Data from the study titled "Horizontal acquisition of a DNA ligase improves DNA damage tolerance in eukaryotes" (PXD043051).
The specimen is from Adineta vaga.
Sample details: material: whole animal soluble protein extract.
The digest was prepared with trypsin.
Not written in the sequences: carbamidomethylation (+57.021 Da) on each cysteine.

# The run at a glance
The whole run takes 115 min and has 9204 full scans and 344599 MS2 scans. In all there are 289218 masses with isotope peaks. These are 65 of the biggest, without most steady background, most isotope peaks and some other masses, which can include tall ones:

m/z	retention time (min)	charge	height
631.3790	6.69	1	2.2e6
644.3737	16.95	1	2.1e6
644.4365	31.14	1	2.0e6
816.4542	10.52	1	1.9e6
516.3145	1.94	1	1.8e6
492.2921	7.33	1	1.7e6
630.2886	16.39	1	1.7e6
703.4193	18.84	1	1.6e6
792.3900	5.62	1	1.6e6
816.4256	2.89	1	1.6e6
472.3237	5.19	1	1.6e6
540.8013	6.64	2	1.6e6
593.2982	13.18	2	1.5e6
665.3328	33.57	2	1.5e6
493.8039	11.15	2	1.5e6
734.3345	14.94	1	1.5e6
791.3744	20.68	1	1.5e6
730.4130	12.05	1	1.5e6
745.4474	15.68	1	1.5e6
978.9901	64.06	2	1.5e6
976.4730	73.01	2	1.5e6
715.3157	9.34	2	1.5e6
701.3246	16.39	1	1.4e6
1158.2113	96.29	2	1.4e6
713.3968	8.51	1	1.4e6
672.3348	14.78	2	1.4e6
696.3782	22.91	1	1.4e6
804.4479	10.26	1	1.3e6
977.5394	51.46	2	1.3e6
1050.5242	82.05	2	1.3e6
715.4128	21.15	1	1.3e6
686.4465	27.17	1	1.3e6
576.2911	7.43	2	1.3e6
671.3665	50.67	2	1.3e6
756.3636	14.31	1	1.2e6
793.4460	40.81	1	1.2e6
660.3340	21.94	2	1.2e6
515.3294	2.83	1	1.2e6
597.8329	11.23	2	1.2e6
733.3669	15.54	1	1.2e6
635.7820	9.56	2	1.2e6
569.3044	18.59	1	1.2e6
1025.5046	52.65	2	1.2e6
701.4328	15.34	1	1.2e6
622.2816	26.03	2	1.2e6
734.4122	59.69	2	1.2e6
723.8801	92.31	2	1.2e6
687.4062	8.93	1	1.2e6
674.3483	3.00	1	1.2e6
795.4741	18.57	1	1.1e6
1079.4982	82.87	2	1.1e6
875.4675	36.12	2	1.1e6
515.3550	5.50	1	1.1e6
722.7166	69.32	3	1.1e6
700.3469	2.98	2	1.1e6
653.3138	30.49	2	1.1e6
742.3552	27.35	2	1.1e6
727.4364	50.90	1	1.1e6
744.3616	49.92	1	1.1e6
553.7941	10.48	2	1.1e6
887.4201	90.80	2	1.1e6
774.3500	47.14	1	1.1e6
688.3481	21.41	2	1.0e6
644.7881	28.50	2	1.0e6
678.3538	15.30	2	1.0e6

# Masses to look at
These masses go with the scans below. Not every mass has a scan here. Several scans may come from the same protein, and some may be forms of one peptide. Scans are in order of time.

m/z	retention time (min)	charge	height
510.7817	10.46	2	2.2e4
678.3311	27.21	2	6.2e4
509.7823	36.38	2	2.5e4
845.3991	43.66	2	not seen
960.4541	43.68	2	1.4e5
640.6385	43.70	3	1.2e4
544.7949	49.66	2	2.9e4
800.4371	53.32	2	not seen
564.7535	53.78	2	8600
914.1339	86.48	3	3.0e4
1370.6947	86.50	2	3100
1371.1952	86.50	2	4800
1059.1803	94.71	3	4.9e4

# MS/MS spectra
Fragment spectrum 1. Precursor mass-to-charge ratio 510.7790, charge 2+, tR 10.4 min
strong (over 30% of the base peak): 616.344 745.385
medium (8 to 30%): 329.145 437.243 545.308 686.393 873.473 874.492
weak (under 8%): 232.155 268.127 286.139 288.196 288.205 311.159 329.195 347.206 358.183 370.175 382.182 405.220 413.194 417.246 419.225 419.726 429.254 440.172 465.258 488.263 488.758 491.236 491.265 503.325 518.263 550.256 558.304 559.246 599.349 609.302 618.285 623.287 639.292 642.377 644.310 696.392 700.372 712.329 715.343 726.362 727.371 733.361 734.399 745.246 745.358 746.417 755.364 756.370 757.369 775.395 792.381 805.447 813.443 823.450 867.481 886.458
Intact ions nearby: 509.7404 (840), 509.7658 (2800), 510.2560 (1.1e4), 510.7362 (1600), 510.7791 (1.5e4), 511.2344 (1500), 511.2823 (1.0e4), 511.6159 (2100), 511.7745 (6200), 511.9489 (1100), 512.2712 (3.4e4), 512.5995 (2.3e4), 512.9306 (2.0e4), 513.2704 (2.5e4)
Fragment annotation:
y2: 288.205
y3: 417.246
y4: 545.308
y5: 616.344
y6: 745.385
y7: 873.473
y7²⁺: 437.243
b3: 405.220
b6: 733.361
y6-H2O: 727.371
b6-H2O: 715.343
internal-EAQ: 329.145
Proposed peptide: FKEAQELR
Match probability: 0.99

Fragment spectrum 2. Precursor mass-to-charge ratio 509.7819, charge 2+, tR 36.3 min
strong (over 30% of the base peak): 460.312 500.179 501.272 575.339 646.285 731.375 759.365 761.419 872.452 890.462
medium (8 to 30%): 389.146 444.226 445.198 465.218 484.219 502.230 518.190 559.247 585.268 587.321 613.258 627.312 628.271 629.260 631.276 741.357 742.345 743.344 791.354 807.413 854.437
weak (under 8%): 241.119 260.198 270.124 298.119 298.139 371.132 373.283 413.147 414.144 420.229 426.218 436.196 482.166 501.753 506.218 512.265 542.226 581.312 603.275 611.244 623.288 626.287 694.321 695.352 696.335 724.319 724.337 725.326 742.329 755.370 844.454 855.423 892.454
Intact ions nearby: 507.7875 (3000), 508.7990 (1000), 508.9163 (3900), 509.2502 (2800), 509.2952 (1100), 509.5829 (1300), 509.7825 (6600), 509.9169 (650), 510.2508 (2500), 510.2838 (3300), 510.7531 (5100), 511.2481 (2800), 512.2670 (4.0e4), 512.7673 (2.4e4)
Fragment annotation:
y2: 260.198
y3: 373.283
y4: 460.312
y5: 575.339
y6: 761.419
y7: 890.462
b3: 444.226
b4: 559.247
b5: 646.285
b6: 759.365
b7: 872.452
b2-NH3: 241.119
b3-H2O: 426.218
b4-NH3: 542.226
b5-H2O: 628.271
b5-NH3: 629.260
b6-H2O: 741.357
b6-NH3: 742.345
b7-H2O: 854.437
b7-NH3: 855.423
a6: 731.375
a7: 844.454
prec-NH3²⁺: 501.272
internal-WDS-H2O: 371.132
internal-WDS: 389.146
internal-WDSL: 502.230
internal-EWDS: 518.190
Proposed peptide: KEWDSLLK
Match probability: 0.99

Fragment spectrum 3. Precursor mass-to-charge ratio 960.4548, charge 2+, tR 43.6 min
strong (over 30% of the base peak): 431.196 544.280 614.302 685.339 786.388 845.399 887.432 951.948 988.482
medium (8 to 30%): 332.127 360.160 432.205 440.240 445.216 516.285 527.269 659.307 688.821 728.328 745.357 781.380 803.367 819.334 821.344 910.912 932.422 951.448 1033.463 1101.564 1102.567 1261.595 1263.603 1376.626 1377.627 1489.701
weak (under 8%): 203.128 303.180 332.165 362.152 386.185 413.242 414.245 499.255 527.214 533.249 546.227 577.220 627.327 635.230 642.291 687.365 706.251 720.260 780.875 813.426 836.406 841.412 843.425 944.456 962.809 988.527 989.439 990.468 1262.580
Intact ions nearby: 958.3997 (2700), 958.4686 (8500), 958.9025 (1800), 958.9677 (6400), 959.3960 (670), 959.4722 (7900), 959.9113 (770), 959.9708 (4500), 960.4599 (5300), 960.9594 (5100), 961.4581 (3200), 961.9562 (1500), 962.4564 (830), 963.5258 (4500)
Fragment annotation:
y2: 303.180
y3: 440.240
y4: 527.269
y5: 614.302
y6: 685.339
y7: 786.388
y8: 887.432
y9: 988.482
y10: 1101.564
y11: 1261.595
y12: 1376.626
y12²⁺: 688.821
y13: 1489.701
y13²⁺: 745.357
y14²⁺: 780.875
y15²⁺: 845.399
y16²⁺: 910.912
b3: 360.160
b4: 431.196
b5: 544.280
b6: 659.307
b7: 819.334
b8: 932.422
b9: 1033.463
a3: 332.165
a5: 516.285
prec-H2O²⁺: 951.448
prec-NH3²⁺: 951.948
internal-MEA: 332.127
y12+i: 1377.627
Proposed peptide: VMEAIDCITTTASSHQR
Match probability: 0.99

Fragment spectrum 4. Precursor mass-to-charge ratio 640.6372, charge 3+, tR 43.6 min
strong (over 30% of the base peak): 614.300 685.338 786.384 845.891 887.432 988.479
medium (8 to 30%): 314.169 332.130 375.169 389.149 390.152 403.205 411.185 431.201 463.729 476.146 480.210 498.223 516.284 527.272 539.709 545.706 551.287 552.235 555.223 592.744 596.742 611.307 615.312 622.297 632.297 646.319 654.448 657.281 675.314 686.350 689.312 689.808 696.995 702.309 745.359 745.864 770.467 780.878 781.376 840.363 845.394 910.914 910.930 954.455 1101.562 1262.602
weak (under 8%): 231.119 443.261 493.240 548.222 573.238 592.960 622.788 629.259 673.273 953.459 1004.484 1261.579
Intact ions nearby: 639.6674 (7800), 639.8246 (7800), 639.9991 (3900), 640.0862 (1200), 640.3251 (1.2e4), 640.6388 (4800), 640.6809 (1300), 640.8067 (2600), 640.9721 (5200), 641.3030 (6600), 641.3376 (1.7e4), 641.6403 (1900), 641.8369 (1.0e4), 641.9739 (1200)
The same neutral mass as scan 3, at another charge and at about the same time. The peaks in common include that scan's y8, y9, y10, y11, y13²⁺, y14²⁺, y15²⁺ and y16²⁺.
Fragment annotation:
y4: 527.272
y5: 614.300
y6: 685.338
y7: 786.384
y8: 887.432
y9: 988.479
y10: 1101.562
y10²⁺: 551.287
y11: 1261.579
y13²⁺: 745.359
y14²⁺: 780.878
y15²⁺: 845.394
y16²⁺: 910.914
b2: 231.119
b4: 431.201
y11-H2O²⁺: 622.297
y11-NH3²⁺: 622.788
internal-EAI: 314.169
internal-MEA: 332.130
internal-CIT: 375.169
internal-IDC: 389.149
y13²⁺+i: 745.864
y14²⁺+i: 781.376
y15²⁺+i: 845.891
Proposed peptide: VMEAIDCITTTASSHQR
Match probability: 0.99

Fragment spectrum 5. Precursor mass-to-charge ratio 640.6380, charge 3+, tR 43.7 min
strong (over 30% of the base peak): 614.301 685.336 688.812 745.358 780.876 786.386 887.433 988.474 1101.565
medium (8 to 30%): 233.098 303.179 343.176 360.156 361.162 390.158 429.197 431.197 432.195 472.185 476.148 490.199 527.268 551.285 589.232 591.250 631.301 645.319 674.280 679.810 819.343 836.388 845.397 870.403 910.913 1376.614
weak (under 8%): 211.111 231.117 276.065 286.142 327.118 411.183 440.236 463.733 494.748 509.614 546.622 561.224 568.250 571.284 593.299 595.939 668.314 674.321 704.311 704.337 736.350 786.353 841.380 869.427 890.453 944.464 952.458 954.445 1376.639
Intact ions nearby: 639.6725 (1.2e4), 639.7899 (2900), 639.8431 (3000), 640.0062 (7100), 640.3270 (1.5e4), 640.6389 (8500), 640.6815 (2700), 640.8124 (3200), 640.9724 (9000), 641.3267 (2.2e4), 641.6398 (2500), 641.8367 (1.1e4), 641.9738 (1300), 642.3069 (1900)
The same precursor as scan 4 and at about the same time. The peaks in common include scan 4's y8, y9, y10, y10²⁺, y13²⁺, y14²⁺, y15²⁺ and y16²⁺.
Fragment annotation:
y2: 303.179
y3: 440.236
y4: 527.268
y5: 614.301
y6: 685.336
y6²⁺: 343.176
y7: 786.386
y8: 887.433
y9: 988.474
y9²⁺: 494.748
y10: 1101.565
y10²⁺: 551.285
y11²⁺: 631.301
y12: 1376.614
y12²⁺: 688.812
y13²⁺: 745.358
y14²⁺: 780.876
y15²⁺: 845.397
y16²⁺: 910.913
b2: 231.117
b3: 360.156
b4: 431.197
b7: 819.343
y6-NH3: 668.314
y8-H2O: 869.427
y8-NH3: 870.403
y12-H2O²⁺: 679.810
y13-H2O²⁺: 736.350
y15-H2O²⁺: 836.388
internal-DC: 276.065
internal-EAID: 429.197
internal-DCIT: 490.199
Proposed peptide: VMEAIDCITTTASSHQR
Match probability: 0.99

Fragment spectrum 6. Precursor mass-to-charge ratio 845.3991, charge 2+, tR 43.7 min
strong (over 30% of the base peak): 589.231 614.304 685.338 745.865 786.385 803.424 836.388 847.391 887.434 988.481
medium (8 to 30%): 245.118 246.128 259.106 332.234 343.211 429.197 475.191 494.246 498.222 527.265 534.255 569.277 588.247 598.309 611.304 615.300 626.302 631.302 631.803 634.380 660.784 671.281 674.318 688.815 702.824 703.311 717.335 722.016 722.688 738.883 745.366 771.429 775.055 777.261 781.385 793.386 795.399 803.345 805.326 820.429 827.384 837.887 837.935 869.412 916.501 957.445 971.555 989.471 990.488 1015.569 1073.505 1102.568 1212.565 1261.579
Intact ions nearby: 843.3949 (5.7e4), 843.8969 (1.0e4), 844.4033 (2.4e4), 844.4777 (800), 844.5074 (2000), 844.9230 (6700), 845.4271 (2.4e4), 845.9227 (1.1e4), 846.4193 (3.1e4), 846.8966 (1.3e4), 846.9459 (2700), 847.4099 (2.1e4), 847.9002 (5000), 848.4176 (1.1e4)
Relative to scan 4, the neutral mass is about 230.11 Da lighter. Shared peaks include scan 4's y4, y5, y6, y7, y8, y9, y11 and y13²⁺.
Fragment annotation:
y4: 527.265
y5: 614.304
y6: 685.338
y7: 786.385
y8: 887.434
y9: 988.481
y11: 1261.579
y11²⁺: 631.302
y12²⁺: 688.815
y13²⁺: 745.366
b4: 429.197
b5: 589.231
y8-H2O: 869.412
prec-H2O²⁺: 836.388
y11²⁺+i: 631.803
Proposed peptide: EAIDCITTTASSHQR
Match probability: 0.99

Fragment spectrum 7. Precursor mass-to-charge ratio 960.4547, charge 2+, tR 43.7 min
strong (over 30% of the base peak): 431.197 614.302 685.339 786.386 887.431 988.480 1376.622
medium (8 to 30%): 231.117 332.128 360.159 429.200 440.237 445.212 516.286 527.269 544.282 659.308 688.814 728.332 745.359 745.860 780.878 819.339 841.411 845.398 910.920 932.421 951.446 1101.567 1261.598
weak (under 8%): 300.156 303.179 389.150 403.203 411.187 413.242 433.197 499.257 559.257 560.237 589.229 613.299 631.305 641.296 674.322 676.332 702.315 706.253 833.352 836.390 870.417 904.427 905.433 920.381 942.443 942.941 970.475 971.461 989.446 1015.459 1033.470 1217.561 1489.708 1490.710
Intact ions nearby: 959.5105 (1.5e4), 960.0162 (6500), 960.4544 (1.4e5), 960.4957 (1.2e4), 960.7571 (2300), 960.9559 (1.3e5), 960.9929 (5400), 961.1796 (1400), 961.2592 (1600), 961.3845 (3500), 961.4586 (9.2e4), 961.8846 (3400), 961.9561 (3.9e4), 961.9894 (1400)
The same precursor as scan 3 and at about the same time. The peaks in common include scan 3's y11, y12, y12²⁺, y13, y13²⁺, y14²⁺, y15²⁺ and y16²⁺.
Fragment annotation:
y2: 303.179
y3: 440.237
y4: 527.269
y5: 614.302
y6: 685.339
y7: 786.386
y8: 887.431
y9: 988.480
y10: 1101.567
y11: 1261.598
y11²⁺: 631.305
y12: 1376.622
y12²⁺: 688.814
y13: 1489.708
y13²⁺: 745.359
y14²⁺: 780.878
y15²⁺: 845.398
y16²⁺: 910.920
b2: 231.117
b3: 360.159
b4: 431.197
b5: 544.282
b6: 659.308
b7: 819.339
b8: 932.421
b9: 1033.470
y9-H2O: 970.475
y9-NH3: 971.461
y15-H2O²⁺: 836.390
b6-H2O: 641.296
b9-H2O: 1015.459
b11-H2O: 1217.561
a4: 403.203
a5: 516.286
a8: 904.427
prec-H2O²⁺: 951.446
internal-AID: 300.156
internal-MEA: 332.128
internal-IDC: 389.150
internal-EAID: 429.200
internal-MEAI: 445.212
y13²⁺+i: 745.860
y13+i: 1490.710
Proposed peptide: VMEAIDCITTTASSHQR
Match probability: 0.99

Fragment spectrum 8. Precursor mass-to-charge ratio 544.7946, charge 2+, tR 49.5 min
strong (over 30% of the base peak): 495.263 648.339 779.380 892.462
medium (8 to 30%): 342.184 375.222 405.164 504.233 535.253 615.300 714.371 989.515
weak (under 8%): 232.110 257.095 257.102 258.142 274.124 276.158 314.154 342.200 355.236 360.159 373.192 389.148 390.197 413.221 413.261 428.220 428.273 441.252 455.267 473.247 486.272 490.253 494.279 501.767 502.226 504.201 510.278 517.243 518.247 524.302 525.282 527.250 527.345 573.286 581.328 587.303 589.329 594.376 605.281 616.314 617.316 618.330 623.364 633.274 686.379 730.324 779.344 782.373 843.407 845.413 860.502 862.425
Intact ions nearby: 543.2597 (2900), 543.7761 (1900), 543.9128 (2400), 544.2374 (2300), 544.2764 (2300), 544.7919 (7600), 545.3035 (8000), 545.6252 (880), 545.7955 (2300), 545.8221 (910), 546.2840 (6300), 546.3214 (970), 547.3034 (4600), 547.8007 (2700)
Fragment annotation:
y2: 276.158
y3: 375.222
y4: 535.253
y5: 648.339
y6: 779.380
y6²⁺: 390.197
y7: 892.462
y8: 989.515
y8²⁺: 495.263
b4: 441.252
b6: 714.371
y2-H2O: 258.142
y4-H2O: 517.243
a4: 413.261
internal-LC: 274.124
internal-PLM: 342.184
internal-LCV: 373.192
internal-CVE: 389.148
internal-MLC: 405.164
internal-PLML: 455.267
internal-MLCV: 504.233
internal-LMLC: 518.247
internal-PLMLC: 615.300
Proposed peptide: VPLMLCVEK
Match probability: 0.99

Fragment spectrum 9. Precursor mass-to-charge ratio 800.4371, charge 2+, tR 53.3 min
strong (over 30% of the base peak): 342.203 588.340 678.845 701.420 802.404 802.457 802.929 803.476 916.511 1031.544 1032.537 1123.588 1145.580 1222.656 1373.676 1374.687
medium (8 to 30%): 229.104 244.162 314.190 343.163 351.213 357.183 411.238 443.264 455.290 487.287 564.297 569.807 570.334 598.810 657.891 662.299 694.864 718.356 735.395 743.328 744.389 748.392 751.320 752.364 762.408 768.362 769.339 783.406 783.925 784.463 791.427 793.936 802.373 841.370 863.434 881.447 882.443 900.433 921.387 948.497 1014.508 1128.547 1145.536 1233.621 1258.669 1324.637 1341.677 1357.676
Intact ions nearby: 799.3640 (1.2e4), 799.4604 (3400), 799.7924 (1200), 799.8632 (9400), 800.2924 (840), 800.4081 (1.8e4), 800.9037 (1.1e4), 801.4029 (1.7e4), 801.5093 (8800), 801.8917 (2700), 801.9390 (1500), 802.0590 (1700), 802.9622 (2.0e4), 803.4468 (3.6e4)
Fragment annotation:
y2: 244.162
y5: 487.287
y6: 588.340
y7: 701.420
y7²⁺: 351.213
y8: 802.457
y9: 916.511
y10: 1031.544
y11: 1145.580
y12: 1258.669
y13: 1373.676
b3: 342.203
b4: 455.290
y6-H2O: 570.334
y8-H2O: 784.463
y10-NH3: 1014.508
y11-NH3: 1128.547
y11-H2O²⁺: 564.297
y13-NH3²⁺: 678.845
b8-H2O: 881.447
prec-H2O²⁺: 791.427
internal-DLN: 343.163
y13+i: 1374.687
Proposed peptide: IIDLNDNTITTAAPK
Match probability: 0.99

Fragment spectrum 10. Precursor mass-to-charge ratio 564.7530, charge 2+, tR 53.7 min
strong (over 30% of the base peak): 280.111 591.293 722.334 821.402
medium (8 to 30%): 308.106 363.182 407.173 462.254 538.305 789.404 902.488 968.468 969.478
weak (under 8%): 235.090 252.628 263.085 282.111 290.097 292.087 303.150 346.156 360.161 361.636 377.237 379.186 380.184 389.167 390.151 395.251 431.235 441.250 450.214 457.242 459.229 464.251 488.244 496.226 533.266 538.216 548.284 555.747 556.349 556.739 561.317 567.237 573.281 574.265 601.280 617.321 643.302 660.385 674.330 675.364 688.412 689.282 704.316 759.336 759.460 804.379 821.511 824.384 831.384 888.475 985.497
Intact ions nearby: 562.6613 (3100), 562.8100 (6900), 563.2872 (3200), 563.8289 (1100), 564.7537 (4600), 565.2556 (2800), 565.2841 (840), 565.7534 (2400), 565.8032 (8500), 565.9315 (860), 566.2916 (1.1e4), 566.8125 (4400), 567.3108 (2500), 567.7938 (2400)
Fragment annotation:
y3: 363.182
y4: 462.254
y5: 591.293
y6: 722.334
y7: 821.402
y8: 968.468
b2: 308.106
b3: 407.173
b4: 538.216
y3-NH3: 346.156
y5-H2O: 573.281
y5-NH3: 574.265
y6-H2O: 704.316
y7-NH3: 804.379
b2-H2O: 290.097
b3-H2O: 389.167
a2: 280.111
prec-H2O²⁺: 555.747
internal-VME: 360.161
internal-VMEV: 459.229
y8+i: 969.478
Proposed peptide: CFVMEVMGR
Match probability: 0.99

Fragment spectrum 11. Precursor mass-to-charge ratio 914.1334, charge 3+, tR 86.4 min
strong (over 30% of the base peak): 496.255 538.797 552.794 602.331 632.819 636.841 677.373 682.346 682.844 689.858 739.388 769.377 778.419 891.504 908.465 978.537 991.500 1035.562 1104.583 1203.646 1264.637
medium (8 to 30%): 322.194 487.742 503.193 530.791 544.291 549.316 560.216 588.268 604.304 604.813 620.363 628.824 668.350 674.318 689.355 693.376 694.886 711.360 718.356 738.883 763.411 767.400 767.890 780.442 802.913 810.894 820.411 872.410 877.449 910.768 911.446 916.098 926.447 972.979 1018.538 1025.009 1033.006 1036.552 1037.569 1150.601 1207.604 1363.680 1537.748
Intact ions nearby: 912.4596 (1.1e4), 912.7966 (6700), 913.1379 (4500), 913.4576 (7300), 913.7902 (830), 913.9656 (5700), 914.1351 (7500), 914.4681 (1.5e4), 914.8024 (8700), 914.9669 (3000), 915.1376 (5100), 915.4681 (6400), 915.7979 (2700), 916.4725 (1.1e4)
Fragment annotation:
y4: 549.316
y5: 620.363
y6: 677.373
y7: 778.419
y8: 891.504
y9: 978.537
y10: 1035.562
y11: 1150.601
y12: 1207.604
y12²⁺: 604.304
y13: 1264.637
y13²⁺: 632.819
y14²⁺: 689.355
y15: 1537.748
y15²⁺: 769.377
b7: 763.411
b8: 877.449
b9: 991.500
b9²⁺: 496.255
b10: 1104.583
b10²⁺: 552.794
b11: 1203.646
b11²⁺: 602.331
b12: 1363.680
b12²⁺: 682.346
b13²⁺: 738.883
b14²⁺: 767.400
y10-NH3: 1018.538
b9-NH3²⁺: 487.742
b10-NH3²⁺: 544.291
b19-H2O²⁺: 972.979
prec-NH3³⁺: 908.465
b12²⁺+i: 682.844
Proposed peptide: NLIDHGINNIVCIGGDGSLTGANLFR
Match probability: 0.99

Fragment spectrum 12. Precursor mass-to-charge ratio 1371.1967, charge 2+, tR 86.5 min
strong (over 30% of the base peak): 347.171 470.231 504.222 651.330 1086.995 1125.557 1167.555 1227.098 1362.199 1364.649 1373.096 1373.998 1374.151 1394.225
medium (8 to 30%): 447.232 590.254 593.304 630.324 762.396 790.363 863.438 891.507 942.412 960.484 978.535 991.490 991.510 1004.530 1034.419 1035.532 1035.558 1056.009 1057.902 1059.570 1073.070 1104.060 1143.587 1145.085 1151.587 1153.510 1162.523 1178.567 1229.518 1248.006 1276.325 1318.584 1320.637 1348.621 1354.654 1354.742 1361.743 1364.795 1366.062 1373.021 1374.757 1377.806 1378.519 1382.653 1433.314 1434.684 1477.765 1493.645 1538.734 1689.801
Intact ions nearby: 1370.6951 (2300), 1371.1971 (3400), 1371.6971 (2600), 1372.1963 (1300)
Fragment annotation:
y8: 891.507
y9: 978.535
y10: 1035.558
b5: 593.304
b9: 991.490
Proposed peptide: NLIDHGINNIVCIGGDGSLTGANLFR picked at isotope +1
Match probability: 0.40
Runners-up: NLIDHGIN(deam)NIVCIGGDGSLTGANLFR [0.10]; NLIDHGINN(deam)IVCIGGDGSLTGANLFR [0.05]; something unlisted [0.45]
Deamidation and a 13C precursor both add about 1 Da.

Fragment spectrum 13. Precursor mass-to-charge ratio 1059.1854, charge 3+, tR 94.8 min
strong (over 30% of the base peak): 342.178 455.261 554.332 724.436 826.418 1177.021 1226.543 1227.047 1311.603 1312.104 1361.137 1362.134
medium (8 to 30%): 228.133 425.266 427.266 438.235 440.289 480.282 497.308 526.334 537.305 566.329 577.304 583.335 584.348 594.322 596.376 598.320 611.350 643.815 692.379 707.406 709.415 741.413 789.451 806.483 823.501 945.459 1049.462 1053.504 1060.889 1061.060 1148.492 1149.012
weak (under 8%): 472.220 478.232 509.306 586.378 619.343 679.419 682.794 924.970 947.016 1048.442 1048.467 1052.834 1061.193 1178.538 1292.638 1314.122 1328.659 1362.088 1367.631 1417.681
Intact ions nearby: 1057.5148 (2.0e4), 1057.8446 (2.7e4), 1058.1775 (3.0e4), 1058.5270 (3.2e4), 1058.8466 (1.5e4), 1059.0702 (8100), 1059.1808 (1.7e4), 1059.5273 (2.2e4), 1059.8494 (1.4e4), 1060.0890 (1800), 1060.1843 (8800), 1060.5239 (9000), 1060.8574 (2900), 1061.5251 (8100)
Fragment annotation:
y3: 425.266
y5: 583.335
y8: 826.418
y12²⁺: 643.815
y19²⁺: 1048.442
y21²⁺: 1148.492
y22²⁺: 1177.021
y23²⁺: 1226.543
y25²⁺: 1311.603
y26²⁺: 1361.137
y27²⁺: 1417.681
y27³⁺: 945.459
b2: 228.133
b3: 342.178
b4: 455.261
b5: 554.332
b6: 611.350
b7: 724.436
b8: 823.501
y11-H2O²⁺: 577.304
b4-NH3: 438.235
b5-NH3: 537.305
b6-NH3: 594.322
b7-NH3: 707.406
b8-NH3: 806.483
a4: 427.266
a5: 526.334
prec-NH3³⁺: 1053.504
internal-LNIV: 440.289
y23²⁺+i: 1227.047
y25²⁺+i: 1312.104
Proposed peptide: NLNIVGLVGSIDNDFCGTDMTIGADSALHR
Match probability: 0.90

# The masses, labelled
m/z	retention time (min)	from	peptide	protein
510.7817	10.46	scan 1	FKEAQELR	6-phosphofructokinase (A0A815ZF07)
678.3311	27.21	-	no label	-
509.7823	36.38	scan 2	KEWDSLLK	6-phosphofructokinase (A0A815ZF07)
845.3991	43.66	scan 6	EAIDCITTTASSHQR	6-phosphofructokinase (A0A815ZF07)
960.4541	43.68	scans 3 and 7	VMEAIDCITTTASSHQR	6-phosphofructokinase (A0A815ZF07)
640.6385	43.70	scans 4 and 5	VMEAIDCITTTASSHQR	6-phosphofructokinase (A0A815ZF07)
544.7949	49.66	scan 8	VPLMLCVEK	6-phosphofructokinase (A0A815ZF07)
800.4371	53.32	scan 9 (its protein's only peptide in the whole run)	IIDLNDNTITTAAPK	Ran GTPase-activating protein 1 (A0A814SHZ6) (rests on one peptide)
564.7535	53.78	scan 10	CFVMEVMGR	6-phosphofructokinase (A0A815ZF07)
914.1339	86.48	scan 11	NLIDHGINNIVCIGGDGSLTGANLFR	6-phosphofructokinase (A0A815ZF07)
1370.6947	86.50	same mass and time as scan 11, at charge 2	NLIDHGINNIVCIGGDGSLTGANLFR	6-phosphofructokinase (A0A815ZF07)
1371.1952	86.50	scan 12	NLIDHGINNIVCIGGDGSLTGANLFR picked at isotope +1 (only a guess)	6-phosphofructokinase (A0A815ZF07), if the peptide is right
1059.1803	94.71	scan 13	NLNIVGLVGSIDNDFCGTDMTIGADSALHR	6-phosphofructokinase (A0A815ZF07)

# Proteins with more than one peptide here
- Scans 1, 2, 3, 4, 5, 6, 7, 8, 10, 11 and 13: 8 peptides of 6-phosphofructokinase (XAT740_LOCUS45604, A0A815ZF07, Adineta ricciae). These scans cover residues 424-457, 475-530, 666-674 and 687-694 of its 712 residues. Scan 12 may belong here too.